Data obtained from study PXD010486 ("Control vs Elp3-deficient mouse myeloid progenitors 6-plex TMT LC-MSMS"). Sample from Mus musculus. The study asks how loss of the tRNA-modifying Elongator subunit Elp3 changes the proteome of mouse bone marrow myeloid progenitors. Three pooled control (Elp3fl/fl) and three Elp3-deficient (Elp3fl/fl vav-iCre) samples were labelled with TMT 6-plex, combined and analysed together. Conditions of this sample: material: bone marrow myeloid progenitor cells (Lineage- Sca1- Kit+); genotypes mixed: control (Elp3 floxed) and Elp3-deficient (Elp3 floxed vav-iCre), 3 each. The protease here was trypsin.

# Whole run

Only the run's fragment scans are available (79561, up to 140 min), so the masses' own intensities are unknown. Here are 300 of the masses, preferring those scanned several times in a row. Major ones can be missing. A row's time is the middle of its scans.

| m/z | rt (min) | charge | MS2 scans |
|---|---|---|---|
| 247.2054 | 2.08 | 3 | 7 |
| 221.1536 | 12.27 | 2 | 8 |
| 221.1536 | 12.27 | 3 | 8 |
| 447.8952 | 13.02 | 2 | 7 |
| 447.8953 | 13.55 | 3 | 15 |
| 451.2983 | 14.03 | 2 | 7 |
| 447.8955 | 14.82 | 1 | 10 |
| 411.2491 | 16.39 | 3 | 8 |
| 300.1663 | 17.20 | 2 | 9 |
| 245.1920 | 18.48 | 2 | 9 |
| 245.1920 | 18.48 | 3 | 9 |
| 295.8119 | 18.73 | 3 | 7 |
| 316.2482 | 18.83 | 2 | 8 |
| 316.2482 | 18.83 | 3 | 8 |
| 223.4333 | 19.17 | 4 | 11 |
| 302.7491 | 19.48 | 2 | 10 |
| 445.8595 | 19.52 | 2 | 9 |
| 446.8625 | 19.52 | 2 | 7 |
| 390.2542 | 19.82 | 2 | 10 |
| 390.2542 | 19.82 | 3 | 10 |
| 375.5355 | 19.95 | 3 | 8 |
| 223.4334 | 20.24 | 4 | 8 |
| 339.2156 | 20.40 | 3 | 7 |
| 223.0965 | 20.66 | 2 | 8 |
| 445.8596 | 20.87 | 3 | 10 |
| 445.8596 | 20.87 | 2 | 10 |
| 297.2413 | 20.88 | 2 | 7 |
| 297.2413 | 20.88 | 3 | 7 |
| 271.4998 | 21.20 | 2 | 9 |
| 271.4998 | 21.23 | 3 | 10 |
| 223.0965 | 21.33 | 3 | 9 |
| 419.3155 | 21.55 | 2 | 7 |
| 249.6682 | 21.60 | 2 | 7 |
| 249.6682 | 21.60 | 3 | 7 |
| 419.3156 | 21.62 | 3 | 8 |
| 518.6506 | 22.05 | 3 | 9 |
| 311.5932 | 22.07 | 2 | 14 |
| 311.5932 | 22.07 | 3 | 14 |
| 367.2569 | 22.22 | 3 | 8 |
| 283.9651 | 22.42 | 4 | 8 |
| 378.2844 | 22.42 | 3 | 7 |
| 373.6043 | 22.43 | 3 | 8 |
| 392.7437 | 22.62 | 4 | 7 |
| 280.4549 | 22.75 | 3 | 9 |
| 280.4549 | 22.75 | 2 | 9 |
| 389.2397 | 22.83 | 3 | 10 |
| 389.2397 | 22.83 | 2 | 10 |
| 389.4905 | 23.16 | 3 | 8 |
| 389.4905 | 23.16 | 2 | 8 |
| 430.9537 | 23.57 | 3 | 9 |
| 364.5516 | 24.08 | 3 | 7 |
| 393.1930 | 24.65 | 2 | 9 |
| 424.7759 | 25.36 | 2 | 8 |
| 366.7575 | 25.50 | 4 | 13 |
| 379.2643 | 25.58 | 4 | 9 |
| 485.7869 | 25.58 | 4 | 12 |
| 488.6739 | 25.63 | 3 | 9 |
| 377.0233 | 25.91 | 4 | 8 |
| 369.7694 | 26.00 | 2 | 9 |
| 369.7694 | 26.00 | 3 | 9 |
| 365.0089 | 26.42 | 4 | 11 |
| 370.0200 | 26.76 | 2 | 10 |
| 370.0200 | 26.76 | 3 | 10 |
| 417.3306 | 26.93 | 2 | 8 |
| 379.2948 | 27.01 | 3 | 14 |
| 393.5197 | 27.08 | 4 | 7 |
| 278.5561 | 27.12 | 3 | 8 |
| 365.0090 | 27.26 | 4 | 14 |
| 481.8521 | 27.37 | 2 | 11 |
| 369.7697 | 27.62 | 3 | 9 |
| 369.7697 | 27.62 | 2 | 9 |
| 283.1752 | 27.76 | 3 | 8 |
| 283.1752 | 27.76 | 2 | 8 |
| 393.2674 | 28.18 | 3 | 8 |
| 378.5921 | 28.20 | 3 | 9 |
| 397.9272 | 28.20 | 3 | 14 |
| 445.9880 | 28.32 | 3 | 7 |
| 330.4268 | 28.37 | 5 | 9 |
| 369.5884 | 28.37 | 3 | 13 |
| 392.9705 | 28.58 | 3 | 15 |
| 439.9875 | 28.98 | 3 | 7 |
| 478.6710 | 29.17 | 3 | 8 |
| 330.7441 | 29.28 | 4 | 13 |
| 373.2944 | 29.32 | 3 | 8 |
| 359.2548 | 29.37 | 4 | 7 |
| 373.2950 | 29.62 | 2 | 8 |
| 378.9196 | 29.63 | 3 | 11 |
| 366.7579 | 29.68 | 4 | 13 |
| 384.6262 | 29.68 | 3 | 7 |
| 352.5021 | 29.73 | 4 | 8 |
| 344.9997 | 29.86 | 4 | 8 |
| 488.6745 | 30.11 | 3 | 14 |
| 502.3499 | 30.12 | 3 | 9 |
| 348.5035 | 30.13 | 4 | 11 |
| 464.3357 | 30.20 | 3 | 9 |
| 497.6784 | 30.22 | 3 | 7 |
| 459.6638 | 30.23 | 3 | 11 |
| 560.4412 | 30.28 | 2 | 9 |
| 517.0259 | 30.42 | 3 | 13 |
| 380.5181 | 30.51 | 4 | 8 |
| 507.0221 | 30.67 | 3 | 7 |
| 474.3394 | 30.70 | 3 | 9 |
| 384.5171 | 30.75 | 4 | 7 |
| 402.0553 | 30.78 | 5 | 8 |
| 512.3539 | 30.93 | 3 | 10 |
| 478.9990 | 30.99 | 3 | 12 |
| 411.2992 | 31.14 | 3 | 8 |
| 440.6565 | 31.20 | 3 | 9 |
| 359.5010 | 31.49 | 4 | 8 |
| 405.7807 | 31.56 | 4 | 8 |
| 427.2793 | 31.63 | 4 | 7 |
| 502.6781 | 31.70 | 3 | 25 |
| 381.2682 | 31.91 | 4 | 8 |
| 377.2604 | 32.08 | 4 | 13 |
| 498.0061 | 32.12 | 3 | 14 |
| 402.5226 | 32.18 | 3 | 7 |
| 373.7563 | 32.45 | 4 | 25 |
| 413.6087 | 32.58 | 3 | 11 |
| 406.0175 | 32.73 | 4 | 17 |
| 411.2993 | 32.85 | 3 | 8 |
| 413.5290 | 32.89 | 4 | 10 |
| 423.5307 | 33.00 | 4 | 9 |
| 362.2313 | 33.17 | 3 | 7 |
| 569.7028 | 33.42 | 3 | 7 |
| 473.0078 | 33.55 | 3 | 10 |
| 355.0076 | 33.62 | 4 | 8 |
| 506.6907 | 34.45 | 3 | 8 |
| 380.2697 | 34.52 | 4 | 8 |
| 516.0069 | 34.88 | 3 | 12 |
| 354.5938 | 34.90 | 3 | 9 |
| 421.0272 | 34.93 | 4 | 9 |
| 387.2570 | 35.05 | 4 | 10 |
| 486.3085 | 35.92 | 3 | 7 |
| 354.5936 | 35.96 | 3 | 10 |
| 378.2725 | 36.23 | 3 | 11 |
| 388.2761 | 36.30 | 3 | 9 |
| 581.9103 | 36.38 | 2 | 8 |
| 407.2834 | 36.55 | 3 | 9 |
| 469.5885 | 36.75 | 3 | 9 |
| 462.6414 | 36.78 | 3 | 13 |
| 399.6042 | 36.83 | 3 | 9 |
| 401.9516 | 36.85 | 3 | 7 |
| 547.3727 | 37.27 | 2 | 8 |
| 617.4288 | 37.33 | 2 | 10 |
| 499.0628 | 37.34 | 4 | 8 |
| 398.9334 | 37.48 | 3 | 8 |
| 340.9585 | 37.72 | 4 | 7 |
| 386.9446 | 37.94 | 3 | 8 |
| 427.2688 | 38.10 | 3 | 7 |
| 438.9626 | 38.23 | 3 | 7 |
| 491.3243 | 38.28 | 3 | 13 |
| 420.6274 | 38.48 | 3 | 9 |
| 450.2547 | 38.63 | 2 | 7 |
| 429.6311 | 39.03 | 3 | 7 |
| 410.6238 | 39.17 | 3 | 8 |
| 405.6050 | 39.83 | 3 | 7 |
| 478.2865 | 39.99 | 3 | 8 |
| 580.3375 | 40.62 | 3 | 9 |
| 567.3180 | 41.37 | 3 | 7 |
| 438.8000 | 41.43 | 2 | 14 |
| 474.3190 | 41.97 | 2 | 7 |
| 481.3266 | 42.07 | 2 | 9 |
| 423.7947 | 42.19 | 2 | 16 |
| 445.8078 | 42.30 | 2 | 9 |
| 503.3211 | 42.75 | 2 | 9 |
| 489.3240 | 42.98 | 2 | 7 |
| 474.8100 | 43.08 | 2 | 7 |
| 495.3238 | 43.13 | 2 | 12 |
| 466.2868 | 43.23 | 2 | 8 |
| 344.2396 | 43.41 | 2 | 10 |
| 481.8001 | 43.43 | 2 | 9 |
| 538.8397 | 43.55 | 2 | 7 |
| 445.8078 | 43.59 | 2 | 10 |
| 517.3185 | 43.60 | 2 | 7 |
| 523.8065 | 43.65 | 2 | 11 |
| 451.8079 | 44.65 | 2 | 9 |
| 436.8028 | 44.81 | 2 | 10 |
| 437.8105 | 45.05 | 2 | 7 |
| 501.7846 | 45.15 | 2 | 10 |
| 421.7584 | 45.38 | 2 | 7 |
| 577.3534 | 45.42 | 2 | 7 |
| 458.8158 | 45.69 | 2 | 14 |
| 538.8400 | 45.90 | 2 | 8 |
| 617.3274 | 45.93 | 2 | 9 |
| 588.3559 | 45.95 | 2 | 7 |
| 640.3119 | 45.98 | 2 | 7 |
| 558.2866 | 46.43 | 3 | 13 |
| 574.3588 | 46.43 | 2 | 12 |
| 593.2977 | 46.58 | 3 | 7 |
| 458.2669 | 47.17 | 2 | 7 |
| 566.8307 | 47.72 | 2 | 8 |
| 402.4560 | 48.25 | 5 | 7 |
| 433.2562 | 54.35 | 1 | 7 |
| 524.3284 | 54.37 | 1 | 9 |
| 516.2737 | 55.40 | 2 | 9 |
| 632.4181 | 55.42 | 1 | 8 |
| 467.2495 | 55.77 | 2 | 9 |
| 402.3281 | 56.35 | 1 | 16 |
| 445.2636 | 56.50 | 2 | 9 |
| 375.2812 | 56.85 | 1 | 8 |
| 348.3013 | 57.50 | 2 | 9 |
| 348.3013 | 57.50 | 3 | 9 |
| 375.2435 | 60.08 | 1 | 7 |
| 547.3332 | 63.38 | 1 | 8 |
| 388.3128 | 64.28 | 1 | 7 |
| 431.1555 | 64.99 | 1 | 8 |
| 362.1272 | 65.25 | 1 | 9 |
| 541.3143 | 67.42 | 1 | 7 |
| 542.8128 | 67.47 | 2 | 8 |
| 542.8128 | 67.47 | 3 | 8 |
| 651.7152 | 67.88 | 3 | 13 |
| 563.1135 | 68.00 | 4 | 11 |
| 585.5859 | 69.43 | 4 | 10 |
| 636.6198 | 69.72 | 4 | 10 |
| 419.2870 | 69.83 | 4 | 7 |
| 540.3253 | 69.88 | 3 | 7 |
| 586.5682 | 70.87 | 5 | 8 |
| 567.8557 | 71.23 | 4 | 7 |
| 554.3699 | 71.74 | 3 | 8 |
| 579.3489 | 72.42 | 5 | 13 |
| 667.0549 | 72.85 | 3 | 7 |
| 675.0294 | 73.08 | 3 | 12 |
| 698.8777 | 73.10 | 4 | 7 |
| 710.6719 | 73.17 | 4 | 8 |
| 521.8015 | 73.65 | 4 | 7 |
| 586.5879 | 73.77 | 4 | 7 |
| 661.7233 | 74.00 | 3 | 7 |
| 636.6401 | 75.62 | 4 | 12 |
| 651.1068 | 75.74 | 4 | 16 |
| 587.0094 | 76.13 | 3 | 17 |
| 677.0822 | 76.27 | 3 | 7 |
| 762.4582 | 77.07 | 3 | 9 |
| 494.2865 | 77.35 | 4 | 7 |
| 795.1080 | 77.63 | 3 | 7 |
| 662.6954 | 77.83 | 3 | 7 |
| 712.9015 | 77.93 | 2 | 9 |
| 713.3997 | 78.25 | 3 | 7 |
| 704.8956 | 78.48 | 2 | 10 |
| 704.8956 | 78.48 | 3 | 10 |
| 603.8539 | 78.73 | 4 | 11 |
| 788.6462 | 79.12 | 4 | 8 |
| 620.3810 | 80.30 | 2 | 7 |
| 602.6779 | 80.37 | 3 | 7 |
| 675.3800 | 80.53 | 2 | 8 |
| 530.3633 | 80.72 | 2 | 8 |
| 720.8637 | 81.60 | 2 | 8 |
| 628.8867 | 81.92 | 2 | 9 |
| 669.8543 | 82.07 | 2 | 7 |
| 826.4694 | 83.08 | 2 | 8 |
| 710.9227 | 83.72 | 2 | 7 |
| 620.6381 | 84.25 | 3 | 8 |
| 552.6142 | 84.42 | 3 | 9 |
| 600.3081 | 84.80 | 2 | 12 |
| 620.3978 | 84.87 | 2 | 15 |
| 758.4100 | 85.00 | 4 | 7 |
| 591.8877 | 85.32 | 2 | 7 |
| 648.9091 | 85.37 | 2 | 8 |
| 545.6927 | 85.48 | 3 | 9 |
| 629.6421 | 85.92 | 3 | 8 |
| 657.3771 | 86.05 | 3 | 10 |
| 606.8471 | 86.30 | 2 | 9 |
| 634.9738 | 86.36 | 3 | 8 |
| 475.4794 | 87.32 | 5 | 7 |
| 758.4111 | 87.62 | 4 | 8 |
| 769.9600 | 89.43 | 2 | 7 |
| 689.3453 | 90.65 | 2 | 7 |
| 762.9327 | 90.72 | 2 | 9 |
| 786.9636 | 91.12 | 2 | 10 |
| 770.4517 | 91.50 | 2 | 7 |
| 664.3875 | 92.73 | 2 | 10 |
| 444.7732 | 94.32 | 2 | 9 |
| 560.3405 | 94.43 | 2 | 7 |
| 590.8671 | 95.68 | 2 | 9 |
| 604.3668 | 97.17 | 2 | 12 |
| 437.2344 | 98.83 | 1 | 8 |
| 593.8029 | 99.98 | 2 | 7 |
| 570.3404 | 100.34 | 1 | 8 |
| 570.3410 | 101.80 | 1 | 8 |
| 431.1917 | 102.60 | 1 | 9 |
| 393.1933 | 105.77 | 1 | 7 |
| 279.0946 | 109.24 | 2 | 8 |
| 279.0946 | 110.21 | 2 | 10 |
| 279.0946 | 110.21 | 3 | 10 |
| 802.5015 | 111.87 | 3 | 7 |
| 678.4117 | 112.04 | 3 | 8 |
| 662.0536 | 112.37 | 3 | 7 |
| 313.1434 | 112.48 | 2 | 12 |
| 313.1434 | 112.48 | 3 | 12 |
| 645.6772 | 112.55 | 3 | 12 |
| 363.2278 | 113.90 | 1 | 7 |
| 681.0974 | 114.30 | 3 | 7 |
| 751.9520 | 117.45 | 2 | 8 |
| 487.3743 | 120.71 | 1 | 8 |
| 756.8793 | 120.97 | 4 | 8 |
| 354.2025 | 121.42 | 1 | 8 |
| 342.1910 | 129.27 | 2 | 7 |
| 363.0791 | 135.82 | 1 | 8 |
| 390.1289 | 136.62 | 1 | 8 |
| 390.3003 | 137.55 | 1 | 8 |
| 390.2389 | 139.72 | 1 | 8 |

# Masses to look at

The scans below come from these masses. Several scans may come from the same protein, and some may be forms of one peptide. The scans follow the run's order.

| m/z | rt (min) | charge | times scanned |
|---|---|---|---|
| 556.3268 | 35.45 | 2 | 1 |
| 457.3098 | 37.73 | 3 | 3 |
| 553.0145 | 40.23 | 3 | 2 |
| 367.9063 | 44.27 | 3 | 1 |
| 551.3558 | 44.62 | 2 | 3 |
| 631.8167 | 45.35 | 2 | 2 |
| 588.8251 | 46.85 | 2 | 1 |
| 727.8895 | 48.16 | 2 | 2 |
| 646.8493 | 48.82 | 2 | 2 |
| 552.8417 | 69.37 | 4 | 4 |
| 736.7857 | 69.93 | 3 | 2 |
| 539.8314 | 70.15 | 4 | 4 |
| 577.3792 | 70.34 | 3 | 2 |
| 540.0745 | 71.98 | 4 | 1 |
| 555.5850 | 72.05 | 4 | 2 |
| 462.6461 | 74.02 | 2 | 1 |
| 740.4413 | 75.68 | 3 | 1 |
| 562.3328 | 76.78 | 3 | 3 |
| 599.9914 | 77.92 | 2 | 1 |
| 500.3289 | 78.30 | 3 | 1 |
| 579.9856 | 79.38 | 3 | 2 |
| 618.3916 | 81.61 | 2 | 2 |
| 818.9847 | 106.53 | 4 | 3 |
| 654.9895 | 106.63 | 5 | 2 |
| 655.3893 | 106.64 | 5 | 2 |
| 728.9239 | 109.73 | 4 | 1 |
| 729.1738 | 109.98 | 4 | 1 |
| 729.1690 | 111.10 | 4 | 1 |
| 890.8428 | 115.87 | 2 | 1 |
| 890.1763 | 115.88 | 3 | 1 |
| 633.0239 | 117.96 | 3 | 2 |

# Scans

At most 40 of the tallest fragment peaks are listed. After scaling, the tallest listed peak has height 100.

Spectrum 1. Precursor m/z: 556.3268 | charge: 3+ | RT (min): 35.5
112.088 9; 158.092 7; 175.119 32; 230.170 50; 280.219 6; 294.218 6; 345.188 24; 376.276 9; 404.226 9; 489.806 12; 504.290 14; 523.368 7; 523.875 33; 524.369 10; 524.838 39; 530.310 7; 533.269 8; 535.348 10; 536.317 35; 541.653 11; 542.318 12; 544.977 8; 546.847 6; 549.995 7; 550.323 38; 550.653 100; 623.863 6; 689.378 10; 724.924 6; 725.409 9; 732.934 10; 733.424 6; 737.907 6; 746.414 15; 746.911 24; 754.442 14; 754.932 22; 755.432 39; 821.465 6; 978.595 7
Matches:
1. [TMT6plex]-K[TMT6plex]IYDREQTR | 0.99
From: Ras GTPase-activating-like protein IQGAP1 (Iqgap1, Q9JKF1)
Fragment ions:
112.09 R-NH3 immonium
158.09 y1-NH3
175.12 y1
230.17 cleaved tag
294.22 b1++
345.19 y5++
404.23 y3
489.81 b4++
533.27 y4
550.32 parent-H2O+++
550.65 parent-NH3+++
623.86 b6-NH3++
978.60 b4

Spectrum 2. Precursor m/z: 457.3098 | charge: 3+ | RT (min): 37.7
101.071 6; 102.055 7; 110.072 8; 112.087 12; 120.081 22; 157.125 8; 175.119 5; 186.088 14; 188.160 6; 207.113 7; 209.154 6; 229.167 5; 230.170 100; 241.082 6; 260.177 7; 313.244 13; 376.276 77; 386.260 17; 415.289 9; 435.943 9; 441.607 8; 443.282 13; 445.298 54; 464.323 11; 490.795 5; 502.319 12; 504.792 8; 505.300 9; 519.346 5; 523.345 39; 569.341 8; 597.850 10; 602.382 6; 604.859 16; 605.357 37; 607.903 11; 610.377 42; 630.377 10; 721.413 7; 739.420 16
Matches:
1. [TMT6plex]-AAAPPK[TMT6plex]K[TMT6plex] | 0.80
From: Nucleolar and coiled-body phosphoprotein 1 (Nolc1, E9Q5C9), if the peptide is right
Fragment ions:
230.17 cleaved tag
376.28 y1
415.29 a3
443.28 b3
464.32 y4++

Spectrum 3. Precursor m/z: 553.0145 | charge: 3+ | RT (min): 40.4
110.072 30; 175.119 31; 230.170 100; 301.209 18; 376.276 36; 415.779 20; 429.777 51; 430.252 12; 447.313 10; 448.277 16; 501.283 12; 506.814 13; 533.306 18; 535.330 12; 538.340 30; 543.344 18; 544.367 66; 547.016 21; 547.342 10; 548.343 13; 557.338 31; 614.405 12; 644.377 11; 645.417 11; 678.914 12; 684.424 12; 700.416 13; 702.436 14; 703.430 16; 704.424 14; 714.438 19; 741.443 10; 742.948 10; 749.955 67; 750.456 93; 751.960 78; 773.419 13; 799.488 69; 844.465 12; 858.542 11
Matches:
1. [TMT6plex]-AEAK[TMT6plex]PGTPAK[TMT6plex] | 0.99
From: Nucleolar and coiled-body phosphoprotein 1 (Nolc1, E9Q5C9)
Fragment ions:
230.17 cleaved tag
301.21 b1
376.28 y1
429.78 b4++
430.25 b2
447.31 y2
501.28 b3
506.81 b6++
544.37 y3
547.02 parent-H2O+++
547.34 parent-NH3+++
557.34 b7++
614.41 y8++
645.42 y4
678.91 y9++
684.42 y5-H2O
702.44 y5
799.49 y6
858.54 b4

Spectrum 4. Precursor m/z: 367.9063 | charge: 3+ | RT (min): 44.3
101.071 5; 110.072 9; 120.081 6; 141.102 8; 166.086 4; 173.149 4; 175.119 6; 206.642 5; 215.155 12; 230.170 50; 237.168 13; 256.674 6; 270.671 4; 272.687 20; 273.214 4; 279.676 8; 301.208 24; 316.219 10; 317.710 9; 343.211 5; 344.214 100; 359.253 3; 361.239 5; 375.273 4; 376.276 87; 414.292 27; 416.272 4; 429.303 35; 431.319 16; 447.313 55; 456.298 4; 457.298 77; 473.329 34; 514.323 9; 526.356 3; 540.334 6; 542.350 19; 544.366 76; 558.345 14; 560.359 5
Matches:
1. [TMT6plex]-AGVTAPK[TMT6plex] | 0.95
From: Ankyrin repeat and LEM domain-containing protein 2 (Ankle2, Q6P1H6)
Fragment ions:
230.17 cleaved tag
237.17 y2++
272.69 y3++
273.21 a1
301.21 b1
359.25 y1-NH3
376.28 y1
429.30 a3
456.30 y2-NH3
457.30 b3
473.33 y2
526.36 y3-H2O
540.33 b4-H2O
544.37 y3
558.35 b4

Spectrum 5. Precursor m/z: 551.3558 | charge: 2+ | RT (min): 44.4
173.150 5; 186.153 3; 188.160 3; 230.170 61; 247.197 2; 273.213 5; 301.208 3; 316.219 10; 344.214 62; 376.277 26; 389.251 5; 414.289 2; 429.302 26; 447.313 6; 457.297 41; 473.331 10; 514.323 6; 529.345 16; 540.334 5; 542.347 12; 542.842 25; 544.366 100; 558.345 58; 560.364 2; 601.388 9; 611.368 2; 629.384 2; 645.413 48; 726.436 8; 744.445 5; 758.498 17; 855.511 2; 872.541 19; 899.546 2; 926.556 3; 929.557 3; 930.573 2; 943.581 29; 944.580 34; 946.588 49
The same neutral mass as scan 4, at another charge and at about the same time. The peaks in common include scan 4's b1, b3, b4, y1, y2 and y3.
Matches:
1. [TMT6plex]-AGVTAPK[TMT6plex] | 0.90
From: Ankyrin repeat and LEM domain-containing protein 2 (Ankle2, Q6P1H6)
Fragment ions:
230.17 cleaved tag
273.21 a1
301.21 b1
376.28 y1
429.30 a3
457.30 b3
473.33 y2
540.33 b4-H2O
542.35 parent-H2O++
542.84 parent-NH3++
544.37 y3
558.35 b4
601.39 a5
611.37 b5-H2O
629.38 b5
645.41 y4
726.44 b6

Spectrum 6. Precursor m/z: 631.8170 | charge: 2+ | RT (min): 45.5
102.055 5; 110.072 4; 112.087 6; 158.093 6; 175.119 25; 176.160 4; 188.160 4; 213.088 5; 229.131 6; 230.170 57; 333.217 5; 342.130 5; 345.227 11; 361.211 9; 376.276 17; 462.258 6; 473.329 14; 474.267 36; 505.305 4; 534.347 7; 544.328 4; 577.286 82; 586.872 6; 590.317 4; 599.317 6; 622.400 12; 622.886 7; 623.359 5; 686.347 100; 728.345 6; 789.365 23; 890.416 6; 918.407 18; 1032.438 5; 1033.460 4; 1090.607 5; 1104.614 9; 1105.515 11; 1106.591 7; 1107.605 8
Matches:
1. [TMT6plex]-MTDPDEVAR | 0.99
From: Transcriptional regulator ERG (Erg, P81270) (or a close relative)
Fragment ions:
102.06 E immonium
112.09 R-NH3 immonium
158.09 y1-NH3
175.12 y1
213.09 int. DP
229.13 y2-NH3
230.17 cleaved tag
333.22 a1
342.13 int. PDE
345.23 y3
361.21 b1
462.26 b2
474.27 y4
577.29 b3
686.35 y6
789.37 b5
890.42 a6
918.41 b6

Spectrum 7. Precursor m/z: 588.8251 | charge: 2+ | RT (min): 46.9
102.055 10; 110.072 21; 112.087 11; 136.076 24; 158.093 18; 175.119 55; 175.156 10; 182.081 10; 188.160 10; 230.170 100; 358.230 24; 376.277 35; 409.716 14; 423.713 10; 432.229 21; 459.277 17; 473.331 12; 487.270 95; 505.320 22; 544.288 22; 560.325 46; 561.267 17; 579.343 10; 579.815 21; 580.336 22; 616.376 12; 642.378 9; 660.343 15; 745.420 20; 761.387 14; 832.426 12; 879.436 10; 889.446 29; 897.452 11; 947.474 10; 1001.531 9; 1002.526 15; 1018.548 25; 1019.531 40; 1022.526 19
Matches:
1. [TMT6plex]-SDEVTAGLR | 0.99
From: 116 kDa U5 small nuclear ribonucleoprotein component (Eftud2, O08810)
Fragment ions:
102.06 E immonium
112.09 R-NH3 immonium
158.09 y1-NH3
175.12 y1
230.17 cleaved tag
432.23 b2
561.27 b3
579.82 parent-H2O++
616.38 y6
660.34 b4
745.42 y7
761.39 b5
832.43 b6
889.45 b7
1002.53 b8

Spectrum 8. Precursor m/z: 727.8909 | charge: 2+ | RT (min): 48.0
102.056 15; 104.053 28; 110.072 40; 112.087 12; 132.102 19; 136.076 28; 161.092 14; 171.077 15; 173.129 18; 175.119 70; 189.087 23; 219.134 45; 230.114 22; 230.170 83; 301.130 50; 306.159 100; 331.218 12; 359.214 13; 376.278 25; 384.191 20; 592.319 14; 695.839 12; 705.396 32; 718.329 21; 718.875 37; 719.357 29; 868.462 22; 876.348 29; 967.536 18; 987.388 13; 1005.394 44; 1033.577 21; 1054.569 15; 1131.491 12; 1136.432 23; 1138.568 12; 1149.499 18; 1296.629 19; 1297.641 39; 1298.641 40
Matches:
1. [TMT6plex]-SSSTIYVSPER | 0.99
From: Mixed lineage kinase domain-like protein (Mlkl, Q9D2Y4)
Fragment ions:
102.06 E immonium
112.09 R-NH3 immonium
136.08 Y immonium
175.12 y1
230.17 cleaved tag
384.19 y3-NH3
592.32 b4
705.40 b5
718.88 parent-H2O++
868.46 b6
967.54 b7
1054.57 b8
1138.57 y10

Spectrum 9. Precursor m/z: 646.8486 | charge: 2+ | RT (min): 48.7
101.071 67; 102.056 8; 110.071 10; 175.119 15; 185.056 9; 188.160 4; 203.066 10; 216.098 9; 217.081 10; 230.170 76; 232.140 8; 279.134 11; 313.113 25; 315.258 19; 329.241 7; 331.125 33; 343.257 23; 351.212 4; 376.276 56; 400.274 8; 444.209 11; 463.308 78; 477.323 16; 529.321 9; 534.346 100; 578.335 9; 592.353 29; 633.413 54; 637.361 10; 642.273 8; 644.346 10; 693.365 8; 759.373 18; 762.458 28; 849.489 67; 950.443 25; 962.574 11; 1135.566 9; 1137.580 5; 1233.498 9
Matches:
1. DSQLSEVASK[TMT6plex] | 0.99
From: Nucleolar and coiled-body phosphoprotein 1 (Nolc1, E9Q5C9)
Fragment ions:
101.07 Q immonium
102.06 E immonium
185.06 b2-H2O
203.07 b2
216.10 int. SQ
217.08 int. SE
230.17 cleaved tag
313.11 b3-H2O
331.13 b3
376.28 y1
444.21 b4
463.31 y2
534.35 y3
633.41 y4
642.27 b6-H2O
762.46 y5
849.49 y6
962.57 y7

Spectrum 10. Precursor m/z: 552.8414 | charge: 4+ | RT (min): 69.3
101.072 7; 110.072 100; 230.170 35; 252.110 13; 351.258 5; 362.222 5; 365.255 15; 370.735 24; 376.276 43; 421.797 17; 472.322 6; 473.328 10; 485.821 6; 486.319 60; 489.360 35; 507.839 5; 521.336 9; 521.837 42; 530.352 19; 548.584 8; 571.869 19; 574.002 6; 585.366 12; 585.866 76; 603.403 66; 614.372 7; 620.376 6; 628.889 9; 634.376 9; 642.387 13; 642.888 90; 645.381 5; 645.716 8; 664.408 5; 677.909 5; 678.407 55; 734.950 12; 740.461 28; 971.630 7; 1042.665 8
Matches:
1. [TMT6plex]-K[TMT6plex]AALEAQNALHNIK[TMT6plex] | 0.99
From: CUGBP Elav-like family member 2 (Celf2, Q9Z0H4)
Fragment ions:
101.07 Q immonium
110.07 H immonium
230.17 cleaved tag
252.11 int. HN
362.22 y4-NH3++
365.26 b3++
370.74 y4++
376.28 y1
421.80 b4++
486.32 b5++
489.36 y2
521.84 b6++
548.58 parent-NH3++++
574.00 b12+++
585.87 b7++
603.40 y3
634.38 b8-NH3++
642.89 b8++
678.41 b9++
734.95 b10++
740.46 y4
971.63 b5
1042.67 b6

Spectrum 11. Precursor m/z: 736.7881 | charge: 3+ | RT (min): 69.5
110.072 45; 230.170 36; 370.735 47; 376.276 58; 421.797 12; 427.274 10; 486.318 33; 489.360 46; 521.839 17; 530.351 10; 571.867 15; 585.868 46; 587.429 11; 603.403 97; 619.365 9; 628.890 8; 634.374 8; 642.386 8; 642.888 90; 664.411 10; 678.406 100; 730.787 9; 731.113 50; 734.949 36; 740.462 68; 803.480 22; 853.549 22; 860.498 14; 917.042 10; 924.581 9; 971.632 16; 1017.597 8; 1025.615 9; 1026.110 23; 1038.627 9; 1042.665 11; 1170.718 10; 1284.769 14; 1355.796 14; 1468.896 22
The same neutral mass as scan 10, at another charge and at about the same time. Recurring here: that scan's b8++, b9++, b10++, y1, y2, y3, y4 and y4++.
Matches:
1. [TMT6plex]-K[TMT6plex]AALEAQNALHNIK[TMT6plex] | 0.99
From: CUGBP Elav-like family member 2 (Celf2, Q9Z0H4)
Fragment ions:
110.07 H immonium
230.17 cleaved tag
370.74 y4++
376.28 y1
421.80 b4++
427.27 y5++
486.32 b5++
489.36 y2
521.84 b6++
585.87 b7++
587.43 b1
603.40 y3
619.37 y9++
634.37 b8-NH3++
642.89 b8++
678.41 b9++
730.79 parent-H2O+++
731.11 parent-NH3+++
734.95 b10++
740.46 y4
803.48 b11++
853.55 y5
860.50 b12++
917.04 b13++
924.58 y6
971.63 b5
1038.63 y7
1042.67 b6
1170.72 b7
1284.77 b8
1355.80 b9
1468.90 b10

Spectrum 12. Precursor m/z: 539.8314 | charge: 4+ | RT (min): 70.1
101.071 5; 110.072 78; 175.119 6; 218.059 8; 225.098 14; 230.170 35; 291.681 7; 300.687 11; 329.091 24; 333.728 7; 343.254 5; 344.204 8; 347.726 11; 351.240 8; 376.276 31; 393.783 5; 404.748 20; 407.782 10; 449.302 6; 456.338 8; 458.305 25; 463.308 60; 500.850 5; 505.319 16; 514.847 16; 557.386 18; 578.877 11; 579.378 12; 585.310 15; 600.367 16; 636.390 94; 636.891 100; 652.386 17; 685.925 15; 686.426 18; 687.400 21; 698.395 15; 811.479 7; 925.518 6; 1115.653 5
Matches:
1. [TMT6plex]-NK[TMT6plex]ITLQDVVSHSK[TMT6plex] | 0.99
From: Ras GTPase-activating-like protein IQGAP1 (Iqgap1, Q9JKF1)
Fragment ions:
101.07 Q immonium
110.07 H immonium
225.10 int. SH
230.17 cleaved tag
291.68 y3-H2O++
300.69 y3++
344.20 y4++
351.24 b2++
376.28 y1
407.78 b3++
449.30 b4-H2O++
458.31 b4++
463.31 y2
514.85 b5++
578.88 b6++
579.38 b6++ iso1
600.37 y3
636.39 b7++
636.89 b7++ iso1
685.93 b8++
686.43 b8++ iso1
687.40 y4
Probable co-eluting peptide: [TMT6plex]-LLTHNLLSSHVR/3 at m/z 540.32, with y1 175.12, b2 456.34, b3 557.39, y5 585.31, y6 698.40, y7 811.48, y8 925.52

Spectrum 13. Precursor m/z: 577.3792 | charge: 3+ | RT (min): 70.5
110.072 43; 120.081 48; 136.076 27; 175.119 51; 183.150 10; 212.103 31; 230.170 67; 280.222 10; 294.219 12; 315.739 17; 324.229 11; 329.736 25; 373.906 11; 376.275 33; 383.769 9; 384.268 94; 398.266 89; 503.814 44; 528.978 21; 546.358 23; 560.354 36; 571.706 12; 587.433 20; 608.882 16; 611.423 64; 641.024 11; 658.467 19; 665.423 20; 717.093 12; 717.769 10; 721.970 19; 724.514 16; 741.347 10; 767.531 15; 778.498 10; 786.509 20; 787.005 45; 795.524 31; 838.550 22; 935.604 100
Matches:
1. [TMT6plex]-K[TMT6plex]AHPNLPILIR | 0.99
From: NADH dehydrogenase [ubiquinone] 1 alpha subcomplex subunit 2 (Ndufa2, Q9CQ75)
Fragment ions:
110.07 H immonium
175.12 y1
212.10 int. PN
230.17 cleaved tag
294.22 b1++
324.23 int. LPI
329.74 b2++
398.27 b3++
503.81 b5++
560.35 b6++
571.71 parent-NH3+++
587.43 b1
608.88 b7++
611.42 y5
658.47 b2
665.42 b8++
721.97 b9++
724.51 y6
767.53 a3
795.52 b3
838.55 y7
935.60 y8

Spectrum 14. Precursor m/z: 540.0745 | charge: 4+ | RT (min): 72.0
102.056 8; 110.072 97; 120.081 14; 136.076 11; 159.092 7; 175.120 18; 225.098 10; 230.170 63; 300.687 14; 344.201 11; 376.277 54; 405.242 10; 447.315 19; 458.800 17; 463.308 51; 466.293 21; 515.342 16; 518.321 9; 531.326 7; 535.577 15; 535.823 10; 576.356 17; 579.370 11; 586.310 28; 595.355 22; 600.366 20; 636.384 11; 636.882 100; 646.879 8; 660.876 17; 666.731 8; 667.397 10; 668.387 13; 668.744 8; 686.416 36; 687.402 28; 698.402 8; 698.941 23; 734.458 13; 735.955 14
Compared with scan 12, this peptide measures about 0.97 Da heavier. Recurring here: scan 12's y1, y2, y3, y3++, y4 and y4++. Shifted by that mass, divided by the ion's charge: that scan's b4++ to 458.80, b5++ to 515.34, b6++ to 579.37, b7++ to 636.88, b8++ to 686.42.
Matches:
1. [TMT6plex]-N[Deamidated]K[TMT6plex]ITLQDVVSHSK[TMT6plex] | 0.95
From: Ras GTPase-activating-like protein IQGAP1 (Iqgap1, Q9JKF1)
Fragment ions:
110.07 H immonium
225.10 int. SH
230.17 cleaved tag
300.69 y3++
344.20 y4++
376.28 y1
458.80 b4++
463.31 y2
515.34 b5++
535.58 parent-H2O++++
535.82 parent-NH3++++
579.37 b6++
600.37 y3
636.88 b7++
686.42 b8++
687.40 y4
735.96 b9++

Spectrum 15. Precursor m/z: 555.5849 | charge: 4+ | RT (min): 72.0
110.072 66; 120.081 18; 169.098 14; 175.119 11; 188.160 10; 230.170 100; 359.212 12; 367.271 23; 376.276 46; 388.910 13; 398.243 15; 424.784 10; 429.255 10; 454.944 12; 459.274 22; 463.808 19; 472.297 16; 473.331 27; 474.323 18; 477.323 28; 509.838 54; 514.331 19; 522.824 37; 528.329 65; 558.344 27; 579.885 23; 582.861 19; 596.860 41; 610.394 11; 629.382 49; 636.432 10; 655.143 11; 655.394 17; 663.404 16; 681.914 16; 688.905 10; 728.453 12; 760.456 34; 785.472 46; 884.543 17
Matches:
1. [TMT6plex]-EIPK[TMT6plex]EHLGPPWTK[TMT6plex] | 0.99
From: Mixed lineage kinase domain-like protein (Mlkl, Q9D2Y4)
Fragment ions:
110.07 H immonium
230.17 cleaved tag
359.21 b1
376.28 y1
398.24 b6+++
429.26 y5++
454.94 b8+++
463.81 b4++
472.30 b2
477.32 y2
528.33 b5++
596.86 b6++
663.40 y3
681.91 b8++
760.46 y4

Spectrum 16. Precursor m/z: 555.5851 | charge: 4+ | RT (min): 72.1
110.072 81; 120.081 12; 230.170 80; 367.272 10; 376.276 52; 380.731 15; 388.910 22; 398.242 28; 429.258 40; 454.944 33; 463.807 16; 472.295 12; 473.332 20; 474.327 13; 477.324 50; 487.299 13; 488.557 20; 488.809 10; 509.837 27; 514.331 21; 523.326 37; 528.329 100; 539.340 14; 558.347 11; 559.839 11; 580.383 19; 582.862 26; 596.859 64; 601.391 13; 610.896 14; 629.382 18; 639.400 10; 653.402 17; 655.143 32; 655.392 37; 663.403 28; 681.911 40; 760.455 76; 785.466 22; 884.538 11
The same precursor as scan 15 and at about the same time. Shared peaks include scan 15's b6+++, b8++, b8+++, y1, y2, y3, y4 and y5++.
Matches:
1. [TMT6plex]-EIPK[TMT6plex]EHLGPPWTK[TMT6plex] | 0.99
From: Mixed lineage kinase domain-like protein (Mlkl, Q9D2Y4)
Fragment ions:
110.07 H immonium
230.17 cleaved tag
376.28 y1
380.73 y4++
398.24 b6+++
429.26 y5++
454.94 b8+++
463.81 b4++
472.30 b2
477.32 y2
487.30 b9+++
528.33 b5++
596.86 b6++
653.40 b7++
663.40 y3
681.91 b8++
760.46 y4

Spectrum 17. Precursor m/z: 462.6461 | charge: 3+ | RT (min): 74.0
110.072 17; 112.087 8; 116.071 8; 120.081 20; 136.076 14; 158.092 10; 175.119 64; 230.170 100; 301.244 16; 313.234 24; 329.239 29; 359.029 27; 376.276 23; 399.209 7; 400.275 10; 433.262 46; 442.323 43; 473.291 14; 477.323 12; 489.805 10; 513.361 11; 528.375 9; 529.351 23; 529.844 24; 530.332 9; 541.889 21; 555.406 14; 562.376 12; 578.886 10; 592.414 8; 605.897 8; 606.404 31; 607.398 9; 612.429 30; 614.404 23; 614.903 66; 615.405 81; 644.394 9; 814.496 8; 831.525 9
Matches:
1. [TMT6plex]-VLLGLK[TMT6plex]ER | 0.99
From: Aspartyl/asparaginyl beta-hydroxylase (Asph, Q8BSY0)
Fragment ions:
112.09 R-NH3 immonium
158.09 y1-NH3
175.12 y1
230.17 cleaved tag
301.24 a1
329.24 b1
442.32 b2
528.38 int. GLK[TMT6plex]
529.35 y7++
541.89 b6++
555.41 b3
606.40 b7++
612.43 b4
644.39 y3-NH3
814.50 y5-NH3
831.53 y5

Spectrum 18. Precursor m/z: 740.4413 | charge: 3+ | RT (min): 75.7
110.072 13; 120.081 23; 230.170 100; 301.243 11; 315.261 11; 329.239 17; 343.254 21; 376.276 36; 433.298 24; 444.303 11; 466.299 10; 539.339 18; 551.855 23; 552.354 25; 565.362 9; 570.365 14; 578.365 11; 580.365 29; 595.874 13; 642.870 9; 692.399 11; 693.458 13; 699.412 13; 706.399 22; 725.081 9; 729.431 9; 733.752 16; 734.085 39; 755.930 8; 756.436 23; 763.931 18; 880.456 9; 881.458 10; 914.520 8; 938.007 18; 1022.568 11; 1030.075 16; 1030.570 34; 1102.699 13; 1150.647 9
Matches:
1. [TMT6plex]-VK[TMT6plex]P[Oxidation]LQDQNELFGK[TMT6plex] | 0.65
From: Splicing factor 3A subunit 3 (Sf3a3, Q9D554), if the peptide is right
Fragment ions:
120.08 F immonium
230.17 cleaved tag
301.24 a1
329.24 b1
376.28 y1
433.30 y2
578.37 b6++
580.37 y3
693.46 y4
699.41 b8++
763.93 b9++

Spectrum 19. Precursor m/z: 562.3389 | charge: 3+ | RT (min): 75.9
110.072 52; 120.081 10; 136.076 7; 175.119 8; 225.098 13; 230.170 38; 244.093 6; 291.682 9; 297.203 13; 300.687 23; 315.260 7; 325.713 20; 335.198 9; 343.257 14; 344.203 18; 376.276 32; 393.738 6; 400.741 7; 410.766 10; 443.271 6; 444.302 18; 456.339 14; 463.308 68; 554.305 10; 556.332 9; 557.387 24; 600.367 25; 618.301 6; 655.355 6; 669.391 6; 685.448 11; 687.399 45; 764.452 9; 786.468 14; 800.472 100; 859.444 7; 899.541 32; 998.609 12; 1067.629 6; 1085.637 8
Relative to scan 12, this peptide measures about 471.30 Da lighter. Shared peaks include scan 12's y1, y2, y3, y3++, y4 and y4++.
Matches:
1. [TMT6plex]-ITLQDVVSHSK[TMT6plex] | 0.99
From: Ras GTPase-activating-like protein IQGAP1 (Iqgap1, Q9JKF1)
Fragment ions:
110.07 H immonium
225.10 int. SH
230.17 cleaved tag
244.09 int. QD
291.68 y3-H2O++
300.69 y3++
315.26 a1
335.20 y4-H2O++
343.26 b1
344.20 y4++
376.28 y1
393.74 y5++
443.27 y6++
444.30 b2
463.31 y2
556.33 parent-H2O+++
557.39 b3
600.37 y3
669.39 y4-H2O
685.45 b4
687.40 y4
786.47 y5
800.47 b5
899.54 b6
998.61 b7
1067.63 b8-H2O
1085.64 b8

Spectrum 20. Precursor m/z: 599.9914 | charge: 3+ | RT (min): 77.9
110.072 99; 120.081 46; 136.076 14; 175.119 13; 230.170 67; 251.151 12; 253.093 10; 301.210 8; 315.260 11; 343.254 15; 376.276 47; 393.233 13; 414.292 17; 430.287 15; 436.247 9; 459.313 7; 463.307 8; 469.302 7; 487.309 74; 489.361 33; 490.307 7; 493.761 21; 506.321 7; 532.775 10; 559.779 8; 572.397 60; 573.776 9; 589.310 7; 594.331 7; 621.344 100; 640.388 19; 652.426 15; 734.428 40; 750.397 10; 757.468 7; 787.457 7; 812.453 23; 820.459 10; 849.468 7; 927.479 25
Matches:
1. [TMT6plex]-YLDLHDC[Carbamidomethyl]YLK[TMT6plex] | 0.99
From: Splicing factor 3A subunit 3 (Sf3a3, Q9D554)
Fragment ions:
110.07 H immonium
136.08 Y immonium
230.17 cleaved tag
251.15 int. LH
253.09 int. HD
376.28 y1
393.23 b1
436.25 b5++
489.36 y2
493.76 b6++
506.32 b2
532.78 y6++
573.78 b7++
589.31 y7++
621.34 b3
652.43 y3
734.43 b4
812.45 y4
927.48 y5

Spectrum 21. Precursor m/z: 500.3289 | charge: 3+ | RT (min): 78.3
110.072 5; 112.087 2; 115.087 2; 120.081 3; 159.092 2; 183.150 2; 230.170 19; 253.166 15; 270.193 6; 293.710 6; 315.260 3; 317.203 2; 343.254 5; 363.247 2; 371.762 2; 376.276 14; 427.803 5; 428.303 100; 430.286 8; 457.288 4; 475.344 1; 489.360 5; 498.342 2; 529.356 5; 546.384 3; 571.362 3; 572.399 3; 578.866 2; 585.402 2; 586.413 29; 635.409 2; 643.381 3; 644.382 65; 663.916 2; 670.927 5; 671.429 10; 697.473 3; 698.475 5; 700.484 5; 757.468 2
Matches:
1. [TMT6plex]-LSVDLRPLK[TMT6plex] | 0.99
From: Myosin-binding protein C, slow-type (Mybpc1, A0A571BEN1)
Fragment ions:
112.09 R-NH3 immonium
230.17 cleaved tag
270.19 int. LR
293.71 y3++
315.26 a1
343.25 b1
363.25 y4-NH3++
371.76 y4++
376.28 y1
428.30 y5++
430.29 b2
457.29 b6++
489.36 y2
529.36 b3
578.87 y8++
586.41 y3
644.38 b4
757.47 b5

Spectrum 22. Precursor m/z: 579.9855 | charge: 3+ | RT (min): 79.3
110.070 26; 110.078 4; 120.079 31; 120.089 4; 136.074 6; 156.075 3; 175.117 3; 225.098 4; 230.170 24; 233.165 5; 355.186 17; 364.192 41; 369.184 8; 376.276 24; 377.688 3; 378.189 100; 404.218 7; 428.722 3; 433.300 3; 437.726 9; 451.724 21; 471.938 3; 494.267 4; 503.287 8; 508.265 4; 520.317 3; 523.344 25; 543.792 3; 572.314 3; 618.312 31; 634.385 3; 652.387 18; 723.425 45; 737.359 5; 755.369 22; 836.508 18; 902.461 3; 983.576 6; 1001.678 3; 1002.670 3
Matches:
1. [TMT6plex]-LVEHFC[Carbamidomethyl]AEFK[TMT6plex] | 0.60
From: Heat shock protein 105 kDa (Hsph1, Q61699), if the peptide is right
Fragment ions:
110.07 H immonium
120.08 F immonium
230.17 cleaved tag
376.28 y1
508.27 b6++
523.34 y2
652.39 y3
723.43 y4

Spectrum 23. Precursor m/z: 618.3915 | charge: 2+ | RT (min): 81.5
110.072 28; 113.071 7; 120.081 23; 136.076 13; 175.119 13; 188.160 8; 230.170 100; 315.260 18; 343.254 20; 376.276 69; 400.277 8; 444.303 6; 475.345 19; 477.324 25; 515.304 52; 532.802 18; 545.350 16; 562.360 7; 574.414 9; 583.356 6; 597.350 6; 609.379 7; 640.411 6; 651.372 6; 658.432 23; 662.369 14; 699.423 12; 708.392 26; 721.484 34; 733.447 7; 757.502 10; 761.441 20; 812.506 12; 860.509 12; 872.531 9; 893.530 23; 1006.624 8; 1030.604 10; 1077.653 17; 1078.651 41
Matches:
1. [TMT6plex]-IGDFVVK[TMT6plex] | 0.99
From: Sorbitol dehydrogenase (Sord, Q64442)
Fragment ions:
120.08 F immonium
230.17 cleaved tag
315.26 a1
343.25 b1
376.28 y1
400.28 b2
475.35 y2
515.30 b3
574.41 y3
662.37 b4
721.48 y4
733.45 a5
761.44 b5
860.51 b6
893.53 y6

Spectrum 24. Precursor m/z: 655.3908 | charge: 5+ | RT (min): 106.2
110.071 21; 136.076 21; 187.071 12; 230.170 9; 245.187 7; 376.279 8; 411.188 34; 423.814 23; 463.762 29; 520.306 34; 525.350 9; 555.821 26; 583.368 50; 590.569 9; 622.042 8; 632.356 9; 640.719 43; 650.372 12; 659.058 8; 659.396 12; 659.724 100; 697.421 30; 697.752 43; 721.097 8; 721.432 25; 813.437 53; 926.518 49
Matches:
1. [TMT6plex]-YVASYLLAALGGN[Deamidated]SSPSAK[TMT6plex]DIK[TMT6plex]K[TMT6plex] via the M+2 peak | 0.75
2. [TMT6plex]-YVASYLLAALGGNSSPSAK[TMT6plex]DIK[TMT6plex]K[TMT6plex] via the M+3 peak | 0.10
From: Large ribosomal subunit protein P2 (Rplp2, P99027)
Fragment ions (best match):
136.08 Y immonium
230.17 cleaved tag
245.19 y2+++
376.28 y1
423.81 y3++
525.35 y8+++
583.37 y10+++
632.36 b4-H2O
640.72 y12+++
650.37 b4
659.72 y13+++
697.42 y14+++
697.75 y14+++ iso1
721.10 y15+++
721.43 y15+++ iso1
813.44 b5
926.52 b6

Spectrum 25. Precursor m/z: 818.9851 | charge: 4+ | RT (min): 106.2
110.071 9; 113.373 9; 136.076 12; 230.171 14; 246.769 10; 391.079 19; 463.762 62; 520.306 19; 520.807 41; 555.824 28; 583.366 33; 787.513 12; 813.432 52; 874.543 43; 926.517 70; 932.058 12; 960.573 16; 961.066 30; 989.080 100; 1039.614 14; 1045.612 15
Matches:
1. [TMT6plex]-YVASYLLAALGGN[Deamidated]SSPSAK[TMT6plex]DIK[TMT6plex]K[TMT6plex] via the M+2 peak | 0.90
From: Large ribosomal subunit protein P2 (Rplp2, P99027)
Fragment ions:
136.08 Y immonium
230.17 cleaved tag
583.37 y10+++
787.51 y8++
813.43 b5
874.54 y10++
926.52 b6
932.06 y11++
960.57 y12++
989.08 y13++
1045.61 y14++

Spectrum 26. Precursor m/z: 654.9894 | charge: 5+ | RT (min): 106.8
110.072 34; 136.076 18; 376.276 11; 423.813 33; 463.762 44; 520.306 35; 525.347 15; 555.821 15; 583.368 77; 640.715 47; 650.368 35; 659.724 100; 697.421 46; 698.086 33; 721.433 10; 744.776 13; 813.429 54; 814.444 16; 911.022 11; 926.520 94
Matches:
1. [TMT6plex]-YVASYLLAALGGN[Deamidated]SSPSAK[TMT6plex]DIK[TMT6plex]K[TMT6plex] | 0.75
2. [TMT6plex]-YVASYLLAALGGNSSPSAK[TMT6plex]DIK[TMT6plex]K[TMT6plex] via the M+1 peak | 0.10
From: Large ribosomal subunit protein P2 (Rplp2, P99027)
Fragment ions (best match):
136.08 Y immonium
376.28 y1
423.81 y3++
525.35 y8+++
583.37 y10+++
640.72 y12+++
650.37 b4
659.72 y13+++
697.42 y14+++
744.78 y16+++
813.43 b5
926.52 b6

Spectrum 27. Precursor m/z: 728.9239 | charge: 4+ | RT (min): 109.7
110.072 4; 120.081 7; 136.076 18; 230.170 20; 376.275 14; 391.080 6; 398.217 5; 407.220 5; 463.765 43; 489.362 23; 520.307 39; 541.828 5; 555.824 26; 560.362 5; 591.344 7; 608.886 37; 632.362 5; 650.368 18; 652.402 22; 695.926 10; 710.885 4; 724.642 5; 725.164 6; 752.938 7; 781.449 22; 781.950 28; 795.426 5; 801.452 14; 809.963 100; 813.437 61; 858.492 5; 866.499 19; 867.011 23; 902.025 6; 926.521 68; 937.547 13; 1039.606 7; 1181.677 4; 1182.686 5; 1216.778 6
Matches:
1. [TMT6plex]-YVASYLLAALGGNSSPSAK[TMT6plex]DIK[TMT6plex] | 0.99
From: Large ribosomal subunit protein P2 (Rplp2, P99027)
Fragment ions:
136.08 Y immonium
230.17 cleaved tag
376.28 y1
489.36 y2
560.36 y6++
608.89 y7++
632.36 b4-H2O
650.37 b4
652.40 y8++
695.93 y9++
752.94 y10++
781.45 y11++
781.95 y11++ iso1
795.43 b5-H2O
801.45 y12-NH3++
809.96 y12++
813.44 b5
866.50 y13++
902.03 y14++
926.52 b6
937.55 y15++
1039.61 b7
1181.68 b9
1182.69 b9 iso1
1216.78 y7

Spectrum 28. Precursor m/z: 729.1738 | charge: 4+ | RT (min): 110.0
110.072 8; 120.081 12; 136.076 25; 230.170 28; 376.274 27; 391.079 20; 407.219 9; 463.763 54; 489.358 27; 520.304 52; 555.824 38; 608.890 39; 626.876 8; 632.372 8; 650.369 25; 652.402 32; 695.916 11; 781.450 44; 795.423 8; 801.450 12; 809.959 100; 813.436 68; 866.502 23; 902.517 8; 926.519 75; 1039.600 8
Matches:
1. [TMT6plex]-YVASYLLAALGGNSSPSAK[TMT6plex]DIK[TMT6plex] via the M+1 peak | 0.99
From: Large ribosomal subunit protein P2 (Rplp2, P99027)
Fragment ions:
136.08 Y immonium
230.17 cleaved tag
376.27 y1
489.36 y2
608.89 y7++
650.37 b4
652.40 y8++
695.92 y9++
781.45 y11++
795.42 b5-H2O
801.45 y12-NH3++
809.96 y12++
813.44 b5
866.50 y13++
926.52 b6
1039.60 b7

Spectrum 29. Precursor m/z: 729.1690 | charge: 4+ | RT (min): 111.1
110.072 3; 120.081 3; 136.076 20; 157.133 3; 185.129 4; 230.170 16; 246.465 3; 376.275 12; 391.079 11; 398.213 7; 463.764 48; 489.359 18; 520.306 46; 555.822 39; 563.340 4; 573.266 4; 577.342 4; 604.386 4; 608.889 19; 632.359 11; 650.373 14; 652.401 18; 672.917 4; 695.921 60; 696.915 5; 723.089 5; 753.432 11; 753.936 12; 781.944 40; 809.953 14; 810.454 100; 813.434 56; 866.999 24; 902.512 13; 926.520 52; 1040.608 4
Compared with scan 27, this peptide measures about 0.98 Da heavier. Shared peaks include scan 27's b4, b5, b6, y1, y2, y7++, y8++ and y9++. Shifted by that mass, divided by the ion's charge: scan 27's y10++ to 753.43, y11++ to 781.94, y12++ to 810.45, y13++ to 867.00, y14++ to 902.51.
Matches:
1. [TMT6plex]-YVASYLLAALGGN[Deamidated]SSPSAK[TMT6plex]DIK[TMT6plex] | 0.99
From: Large ribosomal subunit protein P2 (Rplp2, P99027)
Fragment ions:
136.08 Y immonium
157.13 int. LA-CO
185.13 int. LA
230.17 cleaved tag
376.28 y1
489.36 y2
563.34 b3
604.39 y3
608.89 y7++
632.36 b4-H2O
650.37 b4
652.40 y8++
695.92 y9++
753.43 y10++
753.94 y10++ iso1
781.94 y11++
810.45 y12++
813.43 b5
867.00 y13++
902.51 y14++
926.52 b6

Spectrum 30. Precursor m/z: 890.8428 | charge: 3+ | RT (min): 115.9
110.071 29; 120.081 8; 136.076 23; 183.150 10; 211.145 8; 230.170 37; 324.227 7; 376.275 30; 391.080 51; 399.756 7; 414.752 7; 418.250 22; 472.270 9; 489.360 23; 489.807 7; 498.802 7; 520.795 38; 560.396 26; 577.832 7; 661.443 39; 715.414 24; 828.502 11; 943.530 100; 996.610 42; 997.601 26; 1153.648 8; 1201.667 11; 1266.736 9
Matches:
1. [TMT6plex]-STPSLLDPLLAMGFPTHTALK[TMT6plex] via the M+2 peak | 0.99
From: Ubiquitin-associated and SH3 domain-containing protein A (Ubash3a, Q3V3E1)
Fragment ions:
110.07 H immonium
120.08 F immonium
183.15 int. PL-CO
211.15 int. PL
230.17 cleaved tag
324.23 int. PLL
376.28 y1
399.76 y5++
418.25 b2
489.36 y2
498.80 y7++
560.40 y3
661.44 y4
715.41 b5
828.50 b6
943.53 b7
996.61 y7

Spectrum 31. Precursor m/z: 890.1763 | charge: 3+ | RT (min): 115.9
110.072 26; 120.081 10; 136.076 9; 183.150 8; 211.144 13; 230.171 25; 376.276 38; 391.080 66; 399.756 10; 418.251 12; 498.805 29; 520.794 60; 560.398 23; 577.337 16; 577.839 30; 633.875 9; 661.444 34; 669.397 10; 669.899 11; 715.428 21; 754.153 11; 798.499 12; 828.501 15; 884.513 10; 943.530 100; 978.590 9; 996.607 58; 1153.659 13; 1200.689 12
Matches:
1. [TMT6plex]-STPSLLDPLLAMGFPTHTALK[TMT6plex] | 0.99
From: Ubiquitin-associated and SH3 domain-containing protein A (Ubash3a, Q3V3E1)
Fragment ions:
110.07 H immonium
120.08 F immonium
183.15 int. PL-CO
211.14 int. PL
230.17 cleaved tag
376.28 y1
399.76 y5++
418.25 b2
498.81 y7++
560.40 y3
661.44 y4
715.43 b5
798.50 y5
828.50 b6
884.51 parent-NH3+++
943.53 b7
978.59 y7-H2O
996.61 y7
1153.66 b9
1200.69 y9

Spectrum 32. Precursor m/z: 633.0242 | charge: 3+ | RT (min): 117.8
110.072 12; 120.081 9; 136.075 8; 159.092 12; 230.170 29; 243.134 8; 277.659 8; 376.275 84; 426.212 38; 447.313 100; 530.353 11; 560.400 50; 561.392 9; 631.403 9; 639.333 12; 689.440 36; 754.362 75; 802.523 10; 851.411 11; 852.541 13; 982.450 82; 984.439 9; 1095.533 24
Matches:
1. [TMT6plex]-FFDDPMLLELAK[TMT6plex] | 0.99
From: 116 kDa U5 small nuclear ribonucleoprotein component (Eftud2, O08810)
Fragment ions:
120.08 F immonium
230.17 cleaved tag
243.13 int. LE
376.28 y1
447.31 y2
560.40 y3
639.33 b3
689.44 y4
754.36 b4
802.52 y5
851.41 b5
982.45 b6
1095.53 b7

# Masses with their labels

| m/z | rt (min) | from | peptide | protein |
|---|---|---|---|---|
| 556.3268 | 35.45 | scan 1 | [TMT6plex]-K[TMT6plex]IYDREQTR | Iqgap1 |
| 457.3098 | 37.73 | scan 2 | [TMT6plex]-AAAPPK[TMT6plex]K[TMT6plex] (uncertain) | Nolc1, if the peptide is right |
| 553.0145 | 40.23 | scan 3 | [TMT6plex]-AEAK[TMT6plex]PGTPAK[TMT6plex] | Nolc1 |
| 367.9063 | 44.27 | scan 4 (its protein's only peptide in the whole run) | [TMT6plex]-AGVTAPK[TMT6plex] | Ankle2 (rests on one peptide) |
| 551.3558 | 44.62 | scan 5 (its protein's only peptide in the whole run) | [TMT6plex]-AGVTAPK[TMT6plex] | Ankle2 (rests on one peptide) |
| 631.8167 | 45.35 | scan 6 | [TMT6plex]-MTDPDEVAR | Erg (or a close relative) |
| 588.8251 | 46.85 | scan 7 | [TMT6plex]-SDEVTAGLR | Eftud2 |
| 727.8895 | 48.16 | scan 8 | [TMT6plex]-SSSTIYVSPER | Mlkl |
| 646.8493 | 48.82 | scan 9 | DSQLSEVASK[TMT6plex] | Nolc1 |
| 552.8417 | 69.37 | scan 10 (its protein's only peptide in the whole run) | [TMT6plex]-K[TMT6plex]AALEAQNALHNIK[TMT6plex] | Celf2 (rests on one peptide) |
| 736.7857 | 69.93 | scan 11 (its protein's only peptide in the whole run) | [TMT6plex]-K[TMT6plex]AALEAQNALHNIK[TMT6plex] | Celf2 (rests on one peptide) |
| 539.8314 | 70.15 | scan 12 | [TMT6plex]-NK[TMT6plex]ITLQDVVSHSK[TMT6plex] | Iqgap1 |
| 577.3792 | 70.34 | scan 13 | [TMT6plex]-K[TMT6plex]AHPNLPILIR | Ndufa2 |
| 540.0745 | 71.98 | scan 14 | [TMT6plex]-N[Deamidated]K[TMT6plex]ITLQDVVSHSK[TMT6plex] | Iqgap1 |
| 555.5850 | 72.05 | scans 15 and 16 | [TMT6plex]-EIPK[TMT6plex]EHLGPPWTK[TMT6plex] | Mlkl |
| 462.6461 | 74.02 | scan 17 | [TMT6plex]-VLLGLK[TMT6plex]ER | Asph |
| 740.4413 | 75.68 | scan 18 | [TMT6plex]-VK[TMT6plex]P[Oxidation]LQDQNELFGK[TMT6plex] (uncertain) | Sf3a3, if the peptide is right |
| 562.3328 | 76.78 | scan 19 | [TMT6plex]-ITLQDVVSHSK[TMT6plex] | Iqgap1 |
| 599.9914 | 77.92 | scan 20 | [TMT6plex]-YLDLHDC[Carbamidomethyl]YLK[TMT6plex] | Sf3a3 |
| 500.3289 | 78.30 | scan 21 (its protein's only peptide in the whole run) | [TMT6plex]-LSVDLRPLK[TMT6plex] | Mybpc1 (rests on one peptide) |
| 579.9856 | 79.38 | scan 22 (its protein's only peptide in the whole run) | [TMT6plex]-LVEHFC[Carbamidomethyl]AEFK[TMT6plex] (uncertain) | Hsph1, if the peptide is right (rests on one peptide) |
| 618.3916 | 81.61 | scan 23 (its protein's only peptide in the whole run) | [TMT6plex]-IGDFVVK[TMT6plex] | Sord (rests on one peptide) |
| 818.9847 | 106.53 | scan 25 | [TMT6plex]-YVASYLLAALGGN[Deamidated]SSPSAK[TMT6plex]DIK[TMT6plex]K[TMT6plex] via the M+2 peak | Rplp2 |
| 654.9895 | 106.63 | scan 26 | [TMT6plex]-YVASYLLAALGGN[Deamidated]SSPSAK[TMT6plex]DIK[TMT6plex]K[TMT6plex] (uncertain) | Rplp2 |
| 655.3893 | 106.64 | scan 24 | [TMT6plex]-YVASYLLAALGGN[Deamidated]SSPSAK[TMT6plex]DIK[TMT6plex]K[TMT6plex] via the M+2 peak (uncertain) | Rplp2 |
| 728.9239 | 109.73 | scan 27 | [TMT6plex]-YVASYLLAALGGNSSPSAK[TMT6plex]DIK[TMT6plex] | Rplp2 |
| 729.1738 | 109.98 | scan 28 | [TMT6plex]-YVASYLLAALGGNSSPSAK[TMT6plex]DIK[TMT6plex] via the M+1 peak | Rplp2 |
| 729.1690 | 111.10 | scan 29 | [TMT6plex]-YVASYLLAALGGN[Deamidated]SSPSAK[TMT6plex]DIK[TMT6plex] | Rplp2 |
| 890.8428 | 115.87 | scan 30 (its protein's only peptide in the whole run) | [TMT6plex]-STPSLLDPLLAMGFPTHTALK[TMT6plex] via the M+2 peak | Ubash3a (rests on one peptide) |
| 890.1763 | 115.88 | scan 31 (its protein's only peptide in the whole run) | [TMT6plex]-STPSLLDPLLAMGFPTHTALK[TMT6plex] | Ubash3a (rests on one peptide) |
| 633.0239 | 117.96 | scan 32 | [TMT6plex]-FFDDPMLLELAK[TMT6plex] | Eftud2 |

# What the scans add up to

- Scans 1, 12, 14 and 19: 3 peptides of Ras GTPase-activating-like protein IQGAP1 (Iqgap1, Q9JKF1). These scans cover residues 94-102 and 923-935 of its 1657 residues.
- Scans 3 and 9: 2 peptides of Nucleolar and coiled-body phosphoprotein 1 (Nolc1, E9Q5C9). These scans cover residues 24-33 and 206-215 of its 702 residues. Scan 2 may belong here too.
- Scans 7 and 32: 2 peptides of 116 kDa U5 small nuclear ribonucleoprotein component (Eftud2, O08810). These scans cover residues 211-219 and 951-962 of its 971 residues.
- Scans 8, 15 and 16: 2 peptides of Mixed lineage kinase domain-like protein (Mlkl, Q9D2Y4). These scans cover residues 185-197 and 358-368 of its 472 residues.
- Scans 24, 25, 26, 27, 28 and 29: 2 peptides of Large ribosomal subunit protein P2 (Rplp2, P99027). These scans cover residues 3-25 of its 115 residues.